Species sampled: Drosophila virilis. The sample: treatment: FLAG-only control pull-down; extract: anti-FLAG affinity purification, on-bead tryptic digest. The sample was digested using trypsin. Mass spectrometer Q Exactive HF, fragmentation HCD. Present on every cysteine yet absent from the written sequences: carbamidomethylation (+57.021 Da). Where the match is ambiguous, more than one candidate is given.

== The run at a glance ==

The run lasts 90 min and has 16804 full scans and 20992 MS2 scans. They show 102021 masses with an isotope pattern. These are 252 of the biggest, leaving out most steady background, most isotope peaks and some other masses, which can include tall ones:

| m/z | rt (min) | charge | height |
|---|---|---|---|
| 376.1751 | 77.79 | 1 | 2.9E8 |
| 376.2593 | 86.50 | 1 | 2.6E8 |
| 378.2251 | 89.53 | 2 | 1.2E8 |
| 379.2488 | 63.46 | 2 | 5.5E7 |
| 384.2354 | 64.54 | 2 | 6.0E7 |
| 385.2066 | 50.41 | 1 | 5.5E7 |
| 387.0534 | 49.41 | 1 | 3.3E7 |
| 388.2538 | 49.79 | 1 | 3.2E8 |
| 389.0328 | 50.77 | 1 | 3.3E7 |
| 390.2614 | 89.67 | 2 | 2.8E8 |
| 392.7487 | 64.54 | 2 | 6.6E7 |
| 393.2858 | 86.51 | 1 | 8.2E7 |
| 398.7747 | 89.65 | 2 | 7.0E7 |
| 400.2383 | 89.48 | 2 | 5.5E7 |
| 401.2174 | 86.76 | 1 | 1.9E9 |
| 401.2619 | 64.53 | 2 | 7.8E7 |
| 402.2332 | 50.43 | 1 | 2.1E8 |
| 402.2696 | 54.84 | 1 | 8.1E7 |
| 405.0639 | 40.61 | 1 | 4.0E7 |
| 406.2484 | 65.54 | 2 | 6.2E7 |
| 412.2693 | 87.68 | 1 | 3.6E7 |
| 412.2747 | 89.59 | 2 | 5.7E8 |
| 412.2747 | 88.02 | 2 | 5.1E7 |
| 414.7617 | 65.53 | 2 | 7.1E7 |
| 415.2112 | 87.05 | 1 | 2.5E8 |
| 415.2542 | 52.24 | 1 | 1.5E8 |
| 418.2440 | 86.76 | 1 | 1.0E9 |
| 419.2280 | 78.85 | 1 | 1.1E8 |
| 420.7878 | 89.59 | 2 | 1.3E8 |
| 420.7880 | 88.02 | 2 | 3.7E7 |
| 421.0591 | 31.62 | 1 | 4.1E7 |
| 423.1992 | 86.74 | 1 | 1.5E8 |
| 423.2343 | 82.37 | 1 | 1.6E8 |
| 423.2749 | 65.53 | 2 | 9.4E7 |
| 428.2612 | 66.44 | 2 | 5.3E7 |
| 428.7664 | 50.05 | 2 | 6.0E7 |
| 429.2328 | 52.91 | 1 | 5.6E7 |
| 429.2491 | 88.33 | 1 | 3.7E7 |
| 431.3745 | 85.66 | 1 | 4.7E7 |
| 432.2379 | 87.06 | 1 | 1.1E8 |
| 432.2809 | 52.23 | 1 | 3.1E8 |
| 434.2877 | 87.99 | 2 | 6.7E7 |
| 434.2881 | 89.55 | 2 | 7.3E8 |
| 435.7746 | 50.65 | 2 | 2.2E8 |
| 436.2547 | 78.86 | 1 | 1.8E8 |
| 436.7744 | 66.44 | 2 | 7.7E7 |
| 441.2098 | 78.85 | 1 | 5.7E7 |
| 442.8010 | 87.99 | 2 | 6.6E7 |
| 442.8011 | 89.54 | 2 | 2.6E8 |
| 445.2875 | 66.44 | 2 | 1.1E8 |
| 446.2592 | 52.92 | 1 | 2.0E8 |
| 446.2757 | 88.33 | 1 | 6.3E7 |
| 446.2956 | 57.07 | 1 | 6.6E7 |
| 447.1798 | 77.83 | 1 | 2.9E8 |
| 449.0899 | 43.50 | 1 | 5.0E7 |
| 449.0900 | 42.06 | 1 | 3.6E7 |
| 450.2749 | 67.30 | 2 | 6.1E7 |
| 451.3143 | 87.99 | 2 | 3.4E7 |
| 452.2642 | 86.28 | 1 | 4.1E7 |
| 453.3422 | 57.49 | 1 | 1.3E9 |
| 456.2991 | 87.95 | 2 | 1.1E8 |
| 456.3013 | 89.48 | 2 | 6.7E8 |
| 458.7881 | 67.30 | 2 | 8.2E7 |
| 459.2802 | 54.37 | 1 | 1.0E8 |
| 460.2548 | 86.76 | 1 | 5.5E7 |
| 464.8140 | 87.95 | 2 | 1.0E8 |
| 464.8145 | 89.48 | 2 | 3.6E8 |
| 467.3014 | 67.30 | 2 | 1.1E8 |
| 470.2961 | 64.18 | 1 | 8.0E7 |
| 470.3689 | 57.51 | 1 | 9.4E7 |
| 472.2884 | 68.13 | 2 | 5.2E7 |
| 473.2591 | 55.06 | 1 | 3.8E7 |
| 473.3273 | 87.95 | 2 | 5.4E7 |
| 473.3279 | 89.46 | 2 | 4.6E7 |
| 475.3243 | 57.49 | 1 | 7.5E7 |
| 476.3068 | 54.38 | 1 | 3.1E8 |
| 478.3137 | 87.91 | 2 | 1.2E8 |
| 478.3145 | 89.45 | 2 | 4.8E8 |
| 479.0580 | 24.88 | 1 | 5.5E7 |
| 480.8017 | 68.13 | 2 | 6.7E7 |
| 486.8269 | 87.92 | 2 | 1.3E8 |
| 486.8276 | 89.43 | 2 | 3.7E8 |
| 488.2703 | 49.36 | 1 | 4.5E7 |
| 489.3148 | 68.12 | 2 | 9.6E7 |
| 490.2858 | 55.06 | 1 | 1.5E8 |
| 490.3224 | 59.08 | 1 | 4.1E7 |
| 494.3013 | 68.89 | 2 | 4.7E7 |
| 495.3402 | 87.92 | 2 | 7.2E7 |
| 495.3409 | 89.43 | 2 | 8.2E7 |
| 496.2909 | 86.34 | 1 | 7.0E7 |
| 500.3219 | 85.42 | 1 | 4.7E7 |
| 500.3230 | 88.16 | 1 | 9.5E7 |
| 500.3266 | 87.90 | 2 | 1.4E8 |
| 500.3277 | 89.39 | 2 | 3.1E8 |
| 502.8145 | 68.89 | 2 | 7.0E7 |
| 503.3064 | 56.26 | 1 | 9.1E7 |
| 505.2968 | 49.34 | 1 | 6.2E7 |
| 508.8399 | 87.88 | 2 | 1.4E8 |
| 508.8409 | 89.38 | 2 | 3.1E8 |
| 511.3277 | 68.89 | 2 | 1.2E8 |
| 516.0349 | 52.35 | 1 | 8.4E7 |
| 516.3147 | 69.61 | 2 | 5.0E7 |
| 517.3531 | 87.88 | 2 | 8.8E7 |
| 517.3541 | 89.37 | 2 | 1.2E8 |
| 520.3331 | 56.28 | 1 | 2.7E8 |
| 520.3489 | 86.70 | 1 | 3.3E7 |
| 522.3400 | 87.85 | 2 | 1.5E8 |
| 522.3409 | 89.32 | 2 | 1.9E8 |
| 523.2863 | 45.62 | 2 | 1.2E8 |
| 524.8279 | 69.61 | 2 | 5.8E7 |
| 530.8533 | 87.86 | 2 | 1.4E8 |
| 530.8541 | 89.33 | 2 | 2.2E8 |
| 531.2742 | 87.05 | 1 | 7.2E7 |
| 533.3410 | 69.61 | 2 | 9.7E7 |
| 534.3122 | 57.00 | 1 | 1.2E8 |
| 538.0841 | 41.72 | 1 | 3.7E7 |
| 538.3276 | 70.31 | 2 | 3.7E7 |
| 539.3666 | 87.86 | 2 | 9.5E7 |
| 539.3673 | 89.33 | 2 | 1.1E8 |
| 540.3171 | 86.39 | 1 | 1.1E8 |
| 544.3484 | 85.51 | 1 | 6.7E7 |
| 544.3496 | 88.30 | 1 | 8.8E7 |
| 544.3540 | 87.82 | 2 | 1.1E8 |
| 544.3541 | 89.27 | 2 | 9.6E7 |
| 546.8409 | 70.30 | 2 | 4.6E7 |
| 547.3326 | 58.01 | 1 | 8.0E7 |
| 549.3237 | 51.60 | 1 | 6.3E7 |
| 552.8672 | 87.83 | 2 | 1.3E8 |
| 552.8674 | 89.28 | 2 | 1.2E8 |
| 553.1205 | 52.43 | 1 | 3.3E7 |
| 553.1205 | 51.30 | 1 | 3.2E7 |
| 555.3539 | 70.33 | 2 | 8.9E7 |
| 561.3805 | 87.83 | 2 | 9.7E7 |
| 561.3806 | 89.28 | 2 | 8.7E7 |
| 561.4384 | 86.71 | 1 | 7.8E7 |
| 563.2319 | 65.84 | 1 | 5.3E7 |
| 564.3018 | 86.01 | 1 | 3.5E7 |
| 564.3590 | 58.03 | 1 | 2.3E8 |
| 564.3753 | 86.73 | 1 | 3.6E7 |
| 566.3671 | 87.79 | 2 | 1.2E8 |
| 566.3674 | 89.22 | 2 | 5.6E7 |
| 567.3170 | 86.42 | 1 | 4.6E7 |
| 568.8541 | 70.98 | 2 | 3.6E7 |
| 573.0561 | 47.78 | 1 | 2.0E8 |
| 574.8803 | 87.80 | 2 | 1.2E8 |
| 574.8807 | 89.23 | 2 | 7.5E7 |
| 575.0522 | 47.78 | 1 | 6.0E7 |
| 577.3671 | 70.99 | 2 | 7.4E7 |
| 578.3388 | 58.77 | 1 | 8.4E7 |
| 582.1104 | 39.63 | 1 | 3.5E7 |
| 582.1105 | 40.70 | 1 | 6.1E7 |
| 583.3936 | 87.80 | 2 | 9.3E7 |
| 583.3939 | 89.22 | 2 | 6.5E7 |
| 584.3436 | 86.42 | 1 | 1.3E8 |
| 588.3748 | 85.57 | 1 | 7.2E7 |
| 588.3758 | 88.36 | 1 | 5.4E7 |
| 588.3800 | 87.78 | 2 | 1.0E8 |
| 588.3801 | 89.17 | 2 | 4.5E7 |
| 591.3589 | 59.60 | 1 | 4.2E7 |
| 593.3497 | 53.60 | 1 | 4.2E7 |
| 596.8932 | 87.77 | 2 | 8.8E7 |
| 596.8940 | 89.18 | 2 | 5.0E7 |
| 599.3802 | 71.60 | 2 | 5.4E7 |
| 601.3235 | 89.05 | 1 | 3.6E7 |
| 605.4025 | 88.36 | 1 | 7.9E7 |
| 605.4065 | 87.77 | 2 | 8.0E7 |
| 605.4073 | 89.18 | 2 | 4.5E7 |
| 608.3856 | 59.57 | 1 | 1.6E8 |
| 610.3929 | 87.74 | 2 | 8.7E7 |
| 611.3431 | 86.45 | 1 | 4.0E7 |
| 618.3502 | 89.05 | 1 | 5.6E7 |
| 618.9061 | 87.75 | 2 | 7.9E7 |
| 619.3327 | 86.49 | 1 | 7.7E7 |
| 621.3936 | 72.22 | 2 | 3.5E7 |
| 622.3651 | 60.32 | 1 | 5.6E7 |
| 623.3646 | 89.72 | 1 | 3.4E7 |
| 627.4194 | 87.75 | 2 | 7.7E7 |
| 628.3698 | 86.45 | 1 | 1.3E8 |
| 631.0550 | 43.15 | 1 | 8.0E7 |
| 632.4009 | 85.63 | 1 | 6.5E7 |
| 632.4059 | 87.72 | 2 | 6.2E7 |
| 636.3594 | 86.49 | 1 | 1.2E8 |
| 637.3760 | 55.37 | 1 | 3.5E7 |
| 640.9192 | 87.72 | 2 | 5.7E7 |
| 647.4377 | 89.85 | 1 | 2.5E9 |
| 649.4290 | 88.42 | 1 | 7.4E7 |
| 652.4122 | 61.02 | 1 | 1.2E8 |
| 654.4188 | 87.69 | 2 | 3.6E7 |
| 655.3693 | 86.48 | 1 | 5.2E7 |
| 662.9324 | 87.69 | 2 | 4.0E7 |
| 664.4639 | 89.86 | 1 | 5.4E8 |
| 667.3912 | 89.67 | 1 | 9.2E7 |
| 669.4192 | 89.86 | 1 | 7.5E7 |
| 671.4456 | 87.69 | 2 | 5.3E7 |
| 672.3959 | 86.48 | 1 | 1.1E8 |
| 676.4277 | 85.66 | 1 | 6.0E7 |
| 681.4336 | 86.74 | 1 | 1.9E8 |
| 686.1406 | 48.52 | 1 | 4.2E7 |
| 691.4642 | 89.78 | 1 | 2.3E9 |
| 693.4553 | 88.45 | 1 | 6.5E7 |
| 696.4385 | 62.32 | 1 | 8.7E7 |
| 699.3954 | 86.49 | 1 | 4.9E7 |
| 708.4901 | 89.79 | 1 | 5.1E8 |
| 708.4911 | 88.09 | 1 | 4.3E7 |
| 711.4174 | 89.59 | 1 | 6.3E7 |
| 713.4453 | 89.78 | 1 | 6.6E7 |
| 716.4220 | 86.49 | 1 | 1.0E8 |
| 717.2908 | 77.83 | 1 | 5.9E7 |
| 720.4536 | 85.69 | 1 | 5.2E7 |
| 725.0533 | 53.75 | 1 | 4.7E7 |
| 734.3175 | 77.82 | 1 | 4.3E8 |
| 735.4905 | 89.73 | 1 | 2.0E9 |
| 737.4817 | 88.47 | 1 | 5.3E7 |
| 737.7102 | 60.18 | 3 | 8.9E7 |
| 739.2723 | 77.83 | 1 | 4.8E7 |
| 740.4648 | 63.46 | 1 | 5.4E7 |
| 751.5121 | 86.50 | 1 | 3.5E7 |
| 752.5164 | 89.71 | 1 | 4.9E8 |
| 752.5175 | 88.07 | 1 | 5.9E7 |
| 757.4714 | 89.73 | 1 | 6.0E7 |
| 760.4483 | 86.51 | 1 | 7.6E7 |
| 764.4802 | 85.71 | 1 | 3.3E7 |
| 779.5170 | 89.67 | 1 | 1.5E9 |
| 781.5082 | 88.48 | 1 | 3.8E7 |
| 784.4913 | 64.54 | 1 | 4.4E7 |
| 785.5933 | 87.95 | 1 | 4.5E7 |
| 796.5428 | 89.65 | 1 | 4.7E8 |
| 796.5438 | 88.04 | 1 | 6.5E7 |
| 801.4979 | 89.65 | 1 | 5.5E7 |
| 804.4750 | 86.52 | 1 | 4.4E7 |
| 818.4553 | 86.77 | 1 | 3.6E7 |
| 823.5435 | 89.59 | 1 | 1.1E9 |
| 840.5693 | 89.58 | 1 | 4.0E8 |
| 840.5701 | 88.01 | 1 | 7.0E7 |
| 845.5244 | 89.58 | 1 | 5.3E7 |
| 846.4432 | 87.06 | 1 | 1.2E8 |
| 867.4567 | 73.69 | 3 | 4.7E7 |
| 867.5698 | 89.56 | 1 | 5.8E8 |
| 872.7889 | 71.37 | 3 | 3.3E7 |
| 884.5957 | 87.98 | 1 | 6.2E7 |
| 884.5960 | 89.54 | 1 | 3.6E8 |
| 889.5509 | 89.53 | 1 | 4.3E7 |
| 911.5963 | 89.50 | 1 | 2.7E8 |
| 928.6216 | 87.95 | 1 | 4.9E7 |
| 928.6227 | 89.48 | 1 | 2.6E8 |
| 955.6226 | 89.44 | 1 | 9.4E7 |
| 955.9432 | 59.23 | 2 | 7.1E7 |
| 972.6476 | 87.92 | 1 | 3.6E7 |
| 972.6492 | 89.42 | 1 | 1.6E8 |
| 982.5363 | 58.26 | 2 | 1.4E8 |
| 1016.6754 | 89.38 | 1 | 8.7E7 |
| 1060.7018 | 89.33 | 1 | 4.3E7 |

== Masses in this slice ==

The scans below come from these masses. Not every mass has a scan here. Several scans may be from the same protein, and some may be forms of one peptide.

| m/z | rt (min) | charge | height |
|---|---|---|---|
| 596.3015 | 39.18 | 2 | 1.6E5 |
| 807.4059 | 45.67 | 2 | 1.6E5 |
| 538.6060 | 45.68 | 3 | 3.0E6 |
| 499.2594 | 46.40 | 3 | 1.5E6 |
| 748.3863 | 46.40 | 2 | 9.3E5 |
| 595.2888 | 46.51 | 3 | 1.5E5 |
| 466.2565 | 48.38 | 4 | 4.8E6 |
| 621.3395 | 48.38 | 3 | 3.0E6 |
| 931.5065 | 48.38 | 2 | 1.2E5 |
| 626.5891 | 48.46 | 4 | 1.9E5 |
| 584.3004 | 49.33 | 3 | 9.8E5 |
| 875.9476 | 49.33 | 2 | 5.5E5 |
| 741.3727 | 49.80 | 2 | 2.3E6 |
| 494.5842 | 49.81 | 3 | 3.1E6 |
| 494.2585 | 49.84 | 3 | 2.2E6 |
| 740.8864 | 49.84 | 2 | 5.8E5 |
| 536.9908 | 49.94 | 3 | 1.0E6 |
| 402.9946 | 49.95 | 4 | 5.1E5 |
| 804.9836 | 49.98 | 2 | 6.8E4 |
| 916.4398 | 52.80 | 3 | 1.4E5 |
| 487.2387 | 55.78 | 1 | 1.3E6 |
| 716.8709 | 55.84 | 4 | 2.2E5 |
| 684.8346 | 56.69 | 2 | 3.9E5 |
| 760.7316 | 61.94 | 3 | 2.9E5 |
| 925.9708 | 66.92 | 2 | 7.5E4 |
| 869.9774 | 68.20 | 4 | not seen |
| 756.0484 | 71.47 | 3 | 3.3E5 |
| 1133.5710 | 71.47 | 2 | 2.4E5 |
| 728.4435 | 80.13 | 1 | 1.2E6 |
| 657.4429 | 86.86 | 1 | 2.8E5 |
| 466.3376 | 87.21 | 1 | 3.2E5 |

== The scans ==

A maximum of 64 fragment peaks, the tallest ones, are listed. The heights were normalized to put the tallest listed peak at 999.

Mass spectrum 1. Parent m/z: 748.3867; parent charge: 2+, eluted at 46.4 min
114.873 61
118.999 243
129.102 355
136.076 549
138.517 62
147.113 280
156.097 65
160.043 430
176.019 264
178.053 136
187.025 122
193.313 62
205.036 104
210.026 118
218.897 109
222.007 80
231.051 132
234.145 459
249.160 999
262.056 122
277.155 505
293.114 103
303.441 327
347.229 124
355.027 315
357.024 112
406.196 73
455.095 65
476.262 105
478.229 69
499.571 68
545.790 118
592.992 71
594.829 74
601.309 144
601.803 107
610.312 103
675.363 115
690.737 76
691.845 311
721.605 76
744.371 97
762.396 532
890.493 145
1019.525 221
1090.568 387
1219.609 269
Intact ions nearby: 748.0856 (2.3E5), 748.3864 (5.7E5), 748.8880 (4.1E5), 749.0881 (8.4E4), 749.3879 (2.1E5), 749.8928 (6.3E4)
Proposed sequence: LYEAEKSAQELSK
Posterior probability: 99%
Peak assignments: 147.113 (y1), 234.145 (y2), 347.229 (y3), 476.262 (y4), 675.363 (y6), 762.396 (y7), 890.493 (y8), 1019.525 (y9), 1090.568 (y10), 545.790 (y10 2+), 1219.609 (y11), 610.312 (y11 2+), 691.845 (y12 2+), 277.155 (b2), 406.196 (b3), 129.102 (y1-H2O), 601.309 (y11-H2O 2+), 601.803 (y11-NH3 2+), 249.160 (a2), 293.114 (YE internal), 136.076 (immonium Y)

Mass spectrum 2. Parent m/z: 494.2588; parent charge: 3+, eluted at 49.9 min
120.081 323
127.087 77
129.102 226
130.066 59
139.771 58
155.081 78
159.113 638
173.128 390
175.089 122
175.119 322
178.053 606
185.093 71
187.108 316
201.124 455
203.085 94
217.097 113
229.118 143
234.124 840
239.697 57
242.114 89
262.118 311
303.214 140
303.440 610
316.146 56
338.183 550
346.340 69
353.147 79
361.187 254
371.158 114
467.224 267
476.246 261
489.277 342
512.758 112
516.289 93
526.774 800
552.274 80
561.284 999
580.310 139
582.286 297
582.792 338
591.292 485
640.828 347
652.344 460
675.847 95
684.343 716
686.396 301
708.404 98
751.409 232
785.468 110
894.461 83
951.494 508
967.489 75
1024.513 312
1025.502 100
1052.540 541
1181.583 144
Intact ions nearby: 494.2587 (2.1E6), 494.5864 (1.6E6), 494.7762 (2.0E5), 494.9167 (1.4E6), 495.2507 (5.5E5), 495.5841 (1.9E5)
Proposed sequence: ISVETGGEKIEYR
Posterior probability: 99%
Peak assignments: 175.119 (y1), 338.183 (y2), 467.224 (y3), 580.310 (y4), 708.404 (y5), 894.461 (y7), 951.494 (y8), 476.246 (y8 2+), 1052.540 (y9), 526.774 (y9 2+), 1181.583 (y10), 591.292 (y10 2+), 640.828 (y11 2+), 684.343 (y12 2+), 201.124 (b2), 582.286 (y10-H2O 2+), 173.128 (a2), 159.113 (SV-CO internal), 187.108 (SV internal), 229.118 (VE internal), 582.792 (y10-H2O 2+ M+1)
Further peaks fit a co-eluting peptide: NFVPGSEVYGEKR (3+), giving 262.118 (b2), 303.214 (y2), 361.187 (b3), 489.277 (y4), 652.344 (y5), 751.409 (y6), 967.489 (y8), 1024.513 (y9)

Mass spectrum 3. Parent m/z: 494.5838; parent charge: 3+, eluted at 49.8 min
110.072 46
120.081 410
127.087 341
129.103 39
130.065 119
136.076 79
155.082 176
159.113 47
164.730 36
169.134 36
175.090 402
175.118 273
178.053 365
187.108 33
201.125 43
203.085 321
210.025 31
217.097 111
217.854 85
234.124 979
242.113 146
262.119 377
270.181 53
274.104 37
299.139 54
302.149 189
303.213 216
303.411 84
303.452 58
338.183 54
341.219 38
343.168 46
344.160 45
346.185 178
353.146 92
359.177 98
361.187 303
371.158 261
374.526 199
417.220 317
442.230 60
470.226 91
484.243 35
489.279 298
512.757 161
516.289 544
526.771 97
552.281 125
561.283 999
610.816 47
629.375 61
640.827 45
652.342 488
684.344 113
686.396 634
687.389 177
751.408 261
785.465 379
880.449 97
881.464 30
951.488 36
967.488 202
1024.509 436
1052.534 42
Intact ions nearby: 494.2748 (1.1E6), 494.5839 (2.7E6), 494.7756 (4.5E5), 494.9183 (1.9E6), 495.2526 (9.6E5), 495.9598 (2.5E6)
Proposed sequence: NFVPGSEVYGEKR
Posterior probability: 99%
Peak assignments: 175.118 (y1), 303.213 (y2), 489.279 (y4), 652.342 (y5), 751.408 (y6), 880.449 (y7), 967.488 (y8), 484.243 (y8 2+), 1024.509 (y9), 512.757 (y9 2+), 561.283 (y10 2+), 374.526 (y10 3+), 610.816 (y11 2+), 684.344 (y12 2+), 262.119 (b2), 361.187 (b3), 552.281 (y10-H2O 2+), 344.160 (b3-NH3), 234.124 (a2), 127.087 (PG-CO internal), 155.082 (PG internal), 242.113 (PGS internal), 274.104 (GSE internal), 371.158 (PGSE internal), 470.226 (PGSEV internal), 120.081 (immonium F), 136.076 (immonium Y)

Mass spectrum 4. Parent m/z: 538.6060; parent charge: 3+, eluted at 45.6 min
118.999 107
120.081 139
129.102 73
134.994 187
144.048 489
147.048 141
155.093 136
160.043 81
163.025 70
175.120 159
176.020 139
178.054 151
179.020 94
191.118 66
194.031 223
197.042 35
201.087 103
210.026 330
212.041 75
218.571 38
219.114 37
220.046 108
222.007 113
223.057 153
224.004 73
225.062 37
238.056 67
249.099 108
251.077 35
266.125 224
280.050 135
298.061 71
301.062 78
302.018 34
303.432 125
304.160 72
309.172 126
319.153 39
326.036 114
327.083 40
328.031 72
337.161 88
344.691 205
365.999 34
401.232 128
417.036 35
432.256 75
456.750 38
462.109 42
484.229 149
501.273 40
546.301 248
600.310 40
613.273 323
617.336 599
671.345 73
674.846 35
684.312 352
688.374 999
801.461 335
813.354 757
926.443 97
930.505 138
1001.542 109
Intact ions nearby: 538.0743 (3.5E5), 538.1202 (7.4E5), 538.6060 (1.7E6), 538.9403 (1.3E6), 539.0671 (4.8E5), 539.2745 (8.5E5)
Proposed sequence: HQAFEAEIAANKER
Posterior probability: 99%
Peak assignments: 175.120 (y1), 304.160 (y2), 432.256 (y3), 546.301 (y4), 617.336 (y5), 309.172 (y5 2+), 688.374 (y6), 344.691 (y6 2+), 801.461 (y7), 401.232 (y7 2+), 930.505 (y8), 1001.542 (y9), 501.273 (y9 2+), 674.846 (y12 2+), 266.125 (b2), 337.161 (b3), 484.229 (b4), 613.273 (b5), 684.312 (b6), 813.354 (b7), 926.443 (b8), 600.310 (y5-NH3), 671.345 (y6-NH3), 456.750 (y8-H2O 2+), 249.099 (b2-NH3), 319.153 (b3-H2O), 191.118 (AF-CO internal), 201.087 (EA internal), 219.114 (AF internal), 120.081 (immonium F)

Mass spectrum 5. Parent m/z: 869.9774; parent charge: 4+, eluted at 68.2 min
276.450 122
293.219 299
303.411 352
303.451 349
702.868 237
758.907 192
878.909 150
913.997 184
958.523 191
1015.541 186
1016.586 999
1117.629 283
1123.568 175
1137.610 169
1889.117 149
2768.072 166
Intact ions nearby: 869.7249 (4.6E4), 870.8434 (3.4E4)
Proposed sequence: LLGIRPDTAAEEHLLSQANQSLTPNIFEKLR at M+2
Posterior probability: 55%
Peak assignments: 1016.586 (y8), 1117.629 (y9), 1137.610 (b11), 758.907 (b14 2+), 958.523 (b18 2+), 1015.541 (b19 2+), 913.997 (b17-H2O 2+)

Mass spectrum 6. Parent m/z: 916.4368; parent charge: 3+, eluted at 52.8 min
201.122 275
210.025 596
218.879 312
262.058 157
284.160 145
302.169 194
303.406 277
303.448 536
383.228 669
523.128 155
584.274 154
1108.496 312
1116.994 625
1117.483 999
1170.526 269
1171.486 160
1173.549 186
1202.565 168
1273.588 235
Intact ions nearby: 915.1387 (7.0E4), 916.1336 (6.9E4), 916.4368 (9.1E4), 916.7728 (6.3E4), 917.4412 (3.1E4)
Proposed sequence: SLTVIPQHMGGGGGGGGLGGTAANDAGGHKD at M+1
Posterior probability: 60%
Peak assignments: 584.274 (y6), 1170.526 (y13), 1116.994 (y26 2+), 1173.549 (y27 2+), 1273.588 (y29 2+), 201.122 (b2), 302.169 (b3), 1108.496 (y26-NH3 2+), 284.160 (b3-H2O), 383.228 (b4-H2O)

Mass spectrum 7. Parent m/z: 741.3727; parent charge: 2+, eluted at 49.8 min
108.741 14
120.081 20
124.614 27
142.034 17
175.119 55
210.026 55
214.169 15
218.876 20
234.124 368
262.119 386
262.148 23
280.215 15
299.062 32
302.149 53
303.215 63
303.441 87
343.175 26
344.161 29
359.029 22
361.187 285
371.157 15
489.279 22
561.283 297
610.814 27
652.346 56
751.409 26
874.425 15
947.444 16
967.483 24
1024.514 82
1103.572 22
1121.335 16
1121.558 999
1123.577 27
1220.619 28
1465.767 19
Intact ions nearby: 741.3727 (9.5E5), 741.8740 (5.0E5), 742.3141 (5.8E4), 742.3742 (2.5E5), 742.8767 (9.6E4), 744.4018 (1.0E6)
The same neutral mass as scan 3, in a different charge state and at about the same time. The peaks in common include that scan's y2, y4, y5, y6, y8, y9, y10 2+ and y11 2+.
Proposed sequence: NFVPGSEVYGEKR
Posterior probability: 99%
Peak assignments: 175.119 (y1), 303.215 (y2), 489.279 (y4), 652.346 (y5), 751.409 (y6), 967.483 (y8), 1024.514 (y9), 1121.558 (y10), 561.283 (y10 2+), 1220.619 (y11), 610.814 (y11 2+), 262.119 (b2), 361.187 (b3), 343.175 (b3-H2O), 344.161 (b3-NH3), 234.124 (a2), 371.157 (PGSE internal), 120.081 (immonium F)

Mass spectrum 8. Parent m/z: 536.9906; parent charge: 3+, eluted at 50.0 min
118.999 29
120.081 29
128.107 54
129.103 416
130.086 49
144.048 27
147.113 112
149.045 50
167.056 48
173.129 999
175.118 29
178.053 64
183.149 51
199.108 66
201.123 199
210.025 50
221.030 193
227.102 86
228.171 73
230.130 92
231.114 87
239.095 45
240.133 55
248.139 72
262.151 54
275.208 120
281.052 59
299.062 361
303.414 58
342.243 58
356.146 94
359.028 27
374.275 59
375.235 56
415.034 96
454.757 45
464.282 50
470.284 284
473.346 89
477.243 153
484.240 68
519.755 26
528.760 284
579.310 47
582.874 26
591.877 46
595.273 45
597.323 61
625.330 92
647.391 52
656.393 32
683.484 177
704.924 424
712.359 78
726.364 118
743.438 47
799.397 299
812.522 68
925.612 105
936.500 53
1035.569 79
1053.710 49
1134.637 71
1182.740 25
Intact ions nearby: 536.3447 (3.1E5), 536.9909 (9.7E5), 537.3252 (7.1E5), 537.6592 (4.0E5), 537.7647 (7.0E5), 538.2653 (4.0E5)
Proposed sequence: TVPEEKIEPIVVKK
Posterior probability: 99%
Peak assignments: 147.113 (y1), 275.208 (y2), 374.275 (y3), 473.346 (y4), 683.484 (y6), 342.243 (y6 2+), 812.522 (y7), 925.612 (y8), 1053.710 (y9), 1182.740 (y10), 591.877 (y10 2+), 656.393 (y11 2+), 704.924 (y12 2+), 470.284 (y12 3+), 201.123 (b2), 129.103 (y1-H2O), 130.086 (y1-NH3), 582.874 (y10-H2O 2+), 647.391 (y11-H2O 2+), 173.129 (a2), 356.146 (PEE internal), 484.240 (PEEK internal), 597.323 (PEEKI internal), 726.364 (PEEKIE internal)

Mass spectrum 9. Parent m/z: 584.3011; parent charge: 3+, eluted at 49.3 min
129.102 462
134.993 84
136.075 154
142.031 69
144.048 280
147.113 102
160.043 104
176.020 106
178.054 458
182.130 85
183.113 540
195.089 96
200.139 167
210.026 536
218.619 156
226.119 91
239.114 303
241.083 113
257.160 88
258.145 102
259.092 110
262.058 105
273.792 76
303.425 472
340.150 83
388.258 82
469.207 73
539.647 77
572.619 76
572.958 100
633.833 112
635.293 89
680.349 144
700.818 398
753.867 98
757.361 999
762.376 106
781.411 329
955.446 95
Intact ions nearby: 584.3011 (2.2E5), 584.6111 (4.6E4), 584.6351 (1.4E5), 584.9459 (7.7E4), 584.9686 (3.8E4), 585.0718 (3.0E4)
Proposed sequence: QVEEIDKQTEYLQK
Posterior probability: 90%
Peak assignments: 147.113 (y1), 388.258 (y3), 680.349 (y5), 781.411 (y6), 762.376 (y12 2+), 129.102 (y1-H2O), 257.160 (y2-H2O), 258.145 (y2-NH3), 753.867 (y12-NH3 2+), 340.150 (b3-NH3), 200.139 (a2), 136.075 (immonium Y)

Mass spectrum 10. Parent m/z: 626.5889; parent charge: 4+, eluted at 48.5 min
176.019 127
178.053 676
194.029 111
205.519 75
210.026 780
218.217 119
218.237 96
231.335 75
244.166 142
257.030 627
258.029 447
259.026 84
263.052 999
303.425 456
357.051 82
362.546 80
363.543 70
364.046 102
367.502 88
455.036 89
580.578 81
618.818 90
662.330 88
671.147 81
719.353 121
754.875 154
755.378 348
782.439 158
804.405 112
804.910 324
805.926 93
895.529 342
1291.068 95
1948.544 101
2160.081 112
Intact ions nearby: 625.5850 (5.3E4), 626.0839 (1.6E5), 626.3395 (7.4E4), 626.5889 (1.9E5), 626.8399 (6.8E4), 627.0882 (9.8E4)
Proposed sequence: KLTVQPDIVANSPSTSHREPTPK at M+1
Posterior probability: 90%
Peak assignments: 244.166 (y2), 618.818 (y11 2+), 662.330 (y12 2+), 719.353 (y13 2+), 754.875 (y14 2+), 804.405 (y15 2+), 2160.081 (y20), 782.439 (b7), 895.529 (b8), 755.378 (y14 2+ M+1), 804.910 (y15 2+ M+1)

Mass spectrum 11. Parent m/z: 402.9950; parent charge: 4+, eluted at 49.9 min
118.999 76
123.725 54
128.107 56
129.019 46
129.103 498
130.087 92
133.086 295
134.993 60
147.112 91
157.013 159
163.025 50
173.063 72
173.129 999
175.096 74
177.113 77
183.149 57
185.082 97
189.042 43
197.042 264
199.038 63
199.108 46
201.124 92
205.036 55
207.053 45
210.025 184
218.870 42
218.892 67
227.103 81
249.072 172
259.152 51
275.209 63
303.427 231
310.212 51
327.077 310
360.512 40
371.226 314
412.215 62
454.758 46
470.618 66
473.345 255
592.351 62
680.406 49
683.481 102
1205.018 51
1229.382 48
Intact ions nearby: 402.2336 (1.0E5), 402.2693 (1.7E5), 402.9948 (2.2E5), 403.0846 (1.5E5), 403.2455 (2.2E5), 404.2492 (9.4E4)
The same neutral mass as scan 8, at another charge and at about the same time. The peaks in common include scan 8's b2, y1, y2, y4 and y6.
Proposed sequence: TVPEEKIEPIVVKK
Posterior probability: 90%
Peak assignments: 147.112 (y1), 275.209 (y2), 473.345 (y4), 683.481 (y6), 201.124 (b2), 129.103 (y1-H2O), 130.087 (y1-NH3), 173.129 (a2), 310.212 (PIV internal), 371.226 (EKI internal)

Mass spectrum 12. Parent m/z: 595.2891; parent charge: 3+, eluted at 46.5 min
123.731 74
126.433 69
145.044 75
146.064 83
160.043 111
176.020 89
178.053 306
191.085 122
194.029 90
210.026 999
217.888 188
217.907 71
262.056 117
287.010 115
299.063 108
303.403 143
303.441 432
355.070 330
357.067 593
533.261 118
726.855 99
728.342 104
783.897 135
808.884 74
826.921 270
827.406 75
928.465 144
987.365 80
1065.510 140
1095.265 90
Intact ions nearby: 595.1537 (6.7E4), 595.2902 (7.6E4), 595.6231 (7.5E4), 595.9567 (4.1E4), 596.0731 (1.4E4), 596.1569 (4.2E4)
Proposed sequence: MSLNSSVHSLSNSHQR
Posterior probability: 90%
Peak assignments: 728.342 (y6), 928.465 (y8), 1065.510 (y9), 533.261 (y9 2+), 726.855 (y13 2+), 826.921 (y15 2+), 191.085 (a2)

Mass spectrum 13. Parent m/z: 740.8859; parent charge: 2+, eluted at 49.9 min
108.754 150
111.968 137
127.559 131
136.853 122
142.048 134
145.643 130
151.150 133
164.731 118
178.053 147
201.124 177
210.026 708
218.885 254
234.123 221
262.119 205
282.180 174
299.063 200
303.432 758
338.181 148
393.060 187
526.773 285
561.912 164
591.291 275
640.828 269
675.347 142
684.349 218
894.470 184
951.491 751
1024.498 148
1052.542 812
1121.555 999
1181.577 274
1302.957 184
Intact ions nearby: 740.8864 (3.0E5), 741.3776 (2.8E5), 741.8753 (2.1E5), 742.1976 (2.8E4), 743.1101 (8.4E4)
The same neutral mass as scan 2, at another charge and at about the same time. Recurring here: that scan's y7, y8, y9, y9 2+, y10, y10 2+, y11 2+ and y12 2+.
Proposed sequence: ISVETGGEKIEYR
Posterior probability: 99%
Peak assignments: 338.181 (y2), 894.470 (y7), 951.491 (y8), 1052.542 (y9), 526.773 (y9 2+), 1181.577 (y10), 591.291 (y10 2+), 640.828 (y11 2+), 684.349 (y12 2+), 201.124 (b2), 675.347 (y12-H2O 2+), 282.180 (b3-H2O)

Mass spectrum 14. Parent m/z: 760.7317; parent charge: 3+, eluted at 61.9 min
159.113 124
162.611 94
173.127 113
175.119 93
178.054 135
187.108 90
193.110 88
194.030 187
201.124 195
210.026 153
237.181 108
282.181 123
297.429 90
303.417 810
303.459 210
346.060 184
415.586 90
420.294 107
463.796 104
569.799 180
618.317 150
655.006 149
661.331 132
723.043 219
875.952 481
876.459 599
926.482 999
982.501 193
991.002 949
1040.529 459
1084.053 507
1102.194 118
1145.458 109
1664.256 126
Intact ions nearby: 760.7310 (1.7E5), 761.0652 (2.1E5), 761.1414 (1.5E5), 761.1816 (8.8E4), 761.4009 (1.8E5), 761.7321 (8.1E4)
Against scan 13, this peptide measures about 799.42 Da heavier. Shared peaks include that scan's b2. Shifted by that mass, divided by the ion's charge: that scan's y9 2+ to 926.482 (y15 2+ here), y10 2+ to 991.002 (y16 2+ here), y11 2+ to 1040.529 (y17 2+ here), y12 2+ to 1084.053 (y18 2+ here).
Proposed sequence: ISVETGGEKIEYRVWNPFR
Posterior probability: 90%
Peak assignments: 175.119 (y1), 875.952 (y14 2+), 926.482 (y15 2+), 991.002 (y16 2+), 1040.529 (y17 2+), 1084.053 (y18 2+), 201.124 (b2), 982.501 (y16-NH3 2+), 282.181 (b3-H2O), 173.127 (a2), 159.113 (SV-CO internal), 187.108 (SV internal), 876.459 (y14 2+ M+1)

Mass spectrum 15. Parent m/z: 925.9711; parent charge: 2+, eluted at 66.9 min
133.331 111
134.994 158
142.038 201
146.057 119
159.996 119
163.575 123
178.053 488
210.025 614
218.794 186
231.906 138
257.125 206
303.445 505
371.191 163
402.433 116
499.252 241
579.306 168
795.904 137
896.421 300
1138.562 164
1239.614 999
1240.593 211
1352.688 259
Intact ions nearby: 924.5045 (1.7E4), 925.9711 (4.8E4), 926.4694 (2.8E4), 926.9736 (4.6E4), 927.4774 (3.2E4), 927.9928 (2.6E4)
Proposed sequence: IEQQITELVQAYEMR
Posterior probability: 90%
Peak assignments: 896.421 (y7), 1138.562 (y9), 1239.614 (y10), 1352.688 (y11), 371.191 (b3), 499.252 (b4), 795.904 (y13-H2O 2+)

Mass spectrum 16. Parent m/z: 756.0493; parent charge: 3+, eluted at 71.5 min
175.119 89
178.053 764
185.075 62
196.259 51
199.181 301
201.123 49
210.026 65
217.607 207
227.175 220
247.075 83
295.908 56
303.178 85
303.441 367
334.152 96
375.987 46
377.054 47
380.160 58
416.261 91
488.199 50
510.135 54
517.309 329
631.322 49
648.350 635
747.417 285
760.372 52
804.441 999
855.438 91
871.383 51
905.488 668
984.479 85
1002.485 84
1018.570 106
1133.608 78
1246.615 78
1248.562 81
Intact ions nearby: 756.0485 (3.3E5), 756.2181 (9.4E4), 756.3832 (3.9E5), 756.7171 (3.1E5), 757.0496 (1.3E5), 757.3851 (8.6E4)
Proposed sequence: ILTETDSLEMDLTGVMTLQR
Posterior probability: 99%
Peak assignments: 175.119 (y1), 303.178 (y2), 416.261 (y3), 517.309 (y4), 648.350 (y5), 747.417 (y6), 804.441 (y7), 905.488 (y8), 1018.570 (y9), 1133.608 (y10), 227.175 (b2), 760.372 (b7), 1248.562 (b11), 631.322 (y5-NH3), 855.438 (b8-H2O), 984.479 (b9-H2O), 199.181 (a2), 201.123 (SL internal), 247.075 (MD internal)

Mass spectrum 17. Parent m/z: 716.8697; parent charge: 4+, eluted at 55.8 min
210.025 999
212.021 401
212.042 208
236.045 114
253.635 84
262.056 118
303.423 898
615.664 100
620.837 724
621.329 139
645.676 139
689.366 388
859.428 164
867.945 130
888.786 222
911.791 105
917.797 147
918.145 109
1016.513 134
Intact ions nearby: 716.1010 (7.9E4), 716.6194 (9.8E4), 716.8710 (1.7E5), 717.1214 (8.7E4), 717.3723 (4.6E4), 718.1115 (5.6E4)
Proposed sequence: LSSLGREADSIEVEHPEEAQLIRER at M+1
Posterior probability: 90%
Peak assignments: 620.837 (y10 2+), 689.366 (y11 2+), 867.945 (y14 2+), 645.676 (y16 3+), 859.428 (y22 3+), 1016.513 (b10)

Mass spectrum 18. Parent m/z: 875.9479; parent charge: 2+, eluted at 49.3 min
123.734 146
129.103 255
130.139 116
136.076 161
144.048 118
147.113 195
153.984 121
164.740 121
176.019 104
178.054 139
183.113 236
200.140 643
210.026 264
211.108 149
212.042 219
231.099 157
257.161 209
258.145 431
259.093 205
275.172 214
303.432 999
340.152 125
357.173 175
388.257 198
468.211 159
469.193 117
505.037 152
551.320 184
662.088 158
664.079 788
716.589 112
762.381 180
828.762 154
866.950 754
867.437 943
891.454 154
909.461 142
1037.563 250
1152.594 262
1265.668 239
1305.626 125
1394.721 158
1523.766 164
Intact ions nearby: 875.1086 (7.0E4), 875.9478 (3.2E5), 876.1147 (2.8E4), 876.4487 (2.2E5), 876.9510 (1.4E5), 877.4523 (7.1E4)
Same neutral mass as scan 9, at another charge and at about the same time. The peaks in common include that scan's y1, y3 and y12 2+.
Proposed sequence: QVEEIDKQTEYLQK
Posterior probability: 99%
Peak assignments: 147.113 (y1), 275.172 (y2), 388.257 (y3), 551.320 (y4), 909.461 (y7), 1037.563 (y8), 1152.594 (y9), 1265.668 (y10), 1394.721 (y11), 1523.766 (y12), 762.381 (y12 2+), 357.173 (b3), 129.103 (y1-H2O), 257.161 (y2-H2O), 258.145 (y2-NH3), 891.454 (y7-H2O), 211.108 (b2-NH3), 340.152 (b3-NH3), 468.211 (b4-H2O), 469.193 (b4-NH3), 200.140 (a2), 866.950 (precursor-H2O 2+), 867.437 (precursor-NH3 2+), 231.099 (TE internal), 259.093 (EE internal), 136.076 (immonium Y)

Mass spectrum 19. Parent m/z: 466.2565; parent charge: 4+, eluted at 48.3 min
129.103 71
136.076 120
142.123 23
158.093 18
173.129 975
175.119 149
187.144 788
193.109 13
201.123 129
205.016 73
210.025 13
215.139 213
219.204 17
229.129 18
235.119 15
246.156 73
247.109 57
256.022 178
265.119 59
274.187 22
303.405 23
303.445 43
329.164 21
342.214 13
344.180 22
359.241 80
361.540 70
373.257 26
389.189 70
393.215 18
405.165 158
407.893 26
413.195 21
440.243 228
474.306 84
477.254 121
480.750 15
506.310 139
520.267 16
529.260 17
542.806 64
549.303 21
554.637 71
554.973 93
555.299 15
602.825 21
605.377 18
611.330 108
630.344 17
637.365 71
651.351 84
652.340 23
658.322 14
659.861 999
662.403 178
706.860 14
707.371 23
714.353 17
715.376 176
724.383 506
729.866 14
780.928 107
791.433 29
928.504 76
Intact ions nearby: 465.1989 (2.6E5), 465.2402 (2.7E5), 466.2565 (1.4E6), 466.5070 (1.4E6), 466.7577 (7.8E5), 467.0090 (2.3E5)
Proposed sequence: TVTIEPHRHEGVFIAR
Posterior probability: 99%
Peak assignments: 175.119 (y1), 246.156 (y2), 359.241 (y3), 506.310 (y4), 605.377 (y5), 662.403 (y6), 791.433 (y7), 928.504 (y8), 542.806 (y9 2+), 611.330 (y10 2+), 407.893 (y10 3+), 659.861 (y11 2+), 440.243 (y11 3+), 724.383 (y12 2+), 780.928 (y13 2+), 554.637 (y14 3+), 201.123 (b2), 158.093 (y1-NH3), 229.129 (y2-NH3), 342.214 (y3-NH3), 602.825 (y10-NH3 2+), 651.351 (y11-NH3 2+), 715.376 (y12-H2O 2+), 173.129 (a2), 187.144 (TI-CO internal), 215.139 (TI internal), 235.119 (PH internal), 344.180 (TIE internal), 520.267 (EPHR internal), 554.973 (y14 3+ M+1)

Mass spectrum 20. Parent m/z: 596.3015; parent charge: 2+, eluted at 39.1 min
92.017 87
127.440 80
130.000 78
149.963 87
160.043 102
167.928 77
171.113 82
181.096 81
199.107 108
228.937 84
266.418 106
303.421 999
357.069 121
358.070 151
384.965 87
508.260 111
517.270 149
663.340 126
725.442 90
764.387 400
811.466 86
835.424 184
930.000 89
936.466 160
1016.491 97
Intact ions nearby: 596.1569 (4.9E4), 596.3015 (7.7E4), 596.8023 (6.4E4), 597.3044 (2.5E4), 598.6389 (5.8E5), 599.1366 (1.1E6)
Proposed sequence: GTPTATASAASTR
Posterior probability: 90%
Peak assignments: 663.340 (y7), 764.387 (y8), 835.424 (y9), 936.466 (y10), 517.270 (y11 2+), 1016.491 (y11-NH3), 508.260 (y11-H2O 2+)

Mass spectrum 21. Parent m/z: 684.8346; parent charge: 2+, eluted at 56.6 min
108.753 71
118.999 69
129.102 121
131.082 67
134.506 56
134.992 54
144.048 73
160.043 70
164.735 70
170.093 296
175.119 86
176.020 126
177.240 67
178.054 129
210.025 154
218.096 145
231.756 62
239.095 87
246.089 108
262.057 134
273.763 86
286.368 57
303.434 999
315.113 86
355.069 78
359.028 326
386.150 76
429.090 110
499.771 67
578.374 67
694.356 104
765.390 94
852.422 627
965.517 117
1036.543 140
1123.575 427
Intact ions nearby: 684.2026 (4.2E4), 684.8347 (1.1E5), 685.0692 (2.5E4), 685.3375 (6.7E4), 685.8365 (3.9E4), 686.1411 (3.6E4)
Proposed sequence: NMSALSASTMSLR
Posterior probability: 99%
Peak assignments: 175.119 (y1), 694.356 (y6), 765.390 (y7), 852.422 (y8), 965.517 (y9), 1036.543 (y10), 1123.575 (y11), 246.089 (b2), 315.113 (b3-H2O), 386.150 (b4-H2O), 218.096 (a2)

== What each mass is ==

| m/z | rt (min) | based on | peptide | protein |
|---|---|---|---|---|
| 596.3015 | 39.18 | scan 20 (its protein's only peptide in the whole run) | GTPTATASAASTR | East (B4MES4) (rests on one peptide) |
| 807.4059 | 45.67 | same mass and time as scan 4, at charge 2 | HQAFEAEIAANKER | Spectrin beta chain (A0A0Q9WDA0) |
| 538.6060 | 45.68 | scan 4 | HQAFEAEIAANKER | Spectrin beta chain (A0A0Q9WDA0) |
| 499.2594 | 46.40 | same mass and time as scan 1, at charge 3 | LYEAEKSAQELSK | Spectrin beta chain (A0A0Q9WDA0) |
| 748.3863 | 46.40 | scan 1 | LYEAEKSAQELSK | Spectrin beta chain (A0A0Q9WDA0) |
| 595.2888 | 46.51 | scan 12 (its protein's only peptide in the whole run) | MSLNSSVHSLSNSHQR | histone acetyltransferase (B4LPD8) (rests on one peptide) |
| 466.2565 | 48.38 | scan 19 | TVTIEPHRHEGVFIAR | rRNA 2'-O-methyltransferase fibrillarin (B4LL69) |
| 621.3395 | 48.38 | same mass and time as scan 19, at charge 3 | TVTIEPHRHEGVFIAR | rRNA 2'-O-methyltransferase fibrillarin (B4LL69) |
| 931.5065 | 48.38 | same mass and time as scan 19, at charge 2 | TVTIEPHRHEGVFIAR | rRNA 2'-O-methyltransferase fibrillarin (B4LL69) |
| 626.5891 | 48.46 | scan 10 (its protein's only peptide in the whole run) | KLTVQPDIVANSPSTSHREPTPK at M+1 | histone acetyltransferase (B4LPD8) (rests on one peptide) |
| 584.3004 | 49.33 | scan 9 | QVEEIDKQTEYLQK | Spectrin beta chain (A0A0Q9WDA0) |
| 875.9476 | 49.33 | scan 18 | QVEEIDKQTEYLQK | Spectrin beta chain (A0A0Q9WDA0) |
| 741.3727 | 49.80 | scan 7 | NFVPGSEVYGEKR | rRNA 2'-O-methyltransferase fibrillarin (B4LL69) |
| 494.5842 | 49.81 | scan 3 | NFVPGSEVYGEKR | rRNA 2'-O-methyltransferase fibrillarin (B4LL69) |
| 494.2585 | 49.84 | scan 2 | ISVETGGEKIEYR | rRNA 2'-O-methyltransferase fibrillarin (B4LL69) |
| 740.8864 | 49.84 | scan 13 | ISVETGGEKIEYR | rRNA 2'-O-methyltransferase fibrillarin (B4LL69) |
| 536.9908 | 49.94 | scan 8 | TVPEEKIEPIVVKK | Spectrin beta chain (A0A0Q9WDA0) |
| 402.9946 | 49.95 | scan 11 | TVPEEKIEPIVVKK | Spectrin beta chain (A0A0Q9WDA0) |
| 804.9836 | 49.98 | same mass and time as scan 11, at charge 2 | TVPEEKIEPIVVKK | Spectrin beta chain (A0A0Q9WDA0) |
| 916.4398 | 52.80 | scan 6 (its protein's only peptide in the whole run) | SLTVIPQHMGGGGGGGGLGGTAANDAGGHKD at M+1 (uncertain) | East (B4MES4), if the peptide is right (rests on one peptide) |
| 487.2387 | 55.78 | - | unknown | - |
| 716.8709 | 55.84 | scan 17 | LSSLGREADSIEVEHPEEAQLIRER at M+1 | Spectrin beta chain (A0A0Q9WDA0) |
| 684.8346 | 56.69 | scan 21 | NMSALSASTMSLR | Protein regulator of cytokinesis 1 (B4M2H5) |
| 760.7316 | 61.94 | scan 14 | ISVETGGEKIEYRVWNPFR | rRNA 2'-O-methyltransferase fibrillarin (B4LL69) |
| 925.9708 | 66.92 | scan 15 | IEQQITELVQAYEMR | Protein regulator of cytokinesis 1 (B4M2H5) |
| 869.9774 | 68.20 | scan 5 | LLGIRPDTAAEEHLLSQANQSLTPNIFEKLR at M+2 (uncertain) | Protein regulator of cytokinesis 1 (B4M2H5), if the peptide is right |
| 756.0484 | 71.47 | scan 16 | ILTETDSLEMDLTGVMTLQR | Spectrin beta chain (A0A0Q9WDA0) |
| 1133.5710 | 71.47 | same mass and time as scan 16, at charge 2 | ILTETDSLEMDLTGVMTLQR | Spectrin beta chain (A0A0Q9WDA0) |
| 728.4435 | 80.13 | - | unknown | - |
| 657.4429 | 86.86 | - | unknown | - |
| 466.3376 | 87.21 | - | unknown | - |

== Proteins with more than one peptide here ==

- Scans 1, 4, 8, 9, 11, 16, 17 and 18: 6 peptides of Spectrin beta chain (Dvir\GJ15641, A0A0Q9WDA0). These scans cover residues 974-993, 1009-1033, 1316-1342 and 1435-1462 of its 2308 residues.
- Scans 2, 3, 7, 13, 14 and 19: 4 peptides of rRNA 2'-O-methyltransferase fibrillarin (Dvir\GJ21690, B4LL69). These scans cover residues 101-116 and 126-157 of its 335 residues.
- Scans 10 and 12: 2 peptides of histone acetyltransferase (Dvir\GJ21898, B4LPD8). These scans cover residues 1882-1904 and 2004-2019 of its 2286 residues.
- Scans 15 and 21: 2 peptides of Protein regulator of cytokinesis 1 (Dvir\GJ18655, B4M2H5). These scans cover residues 401-415 and 481-493 of its 690 residues. Scan 5 may belong here too.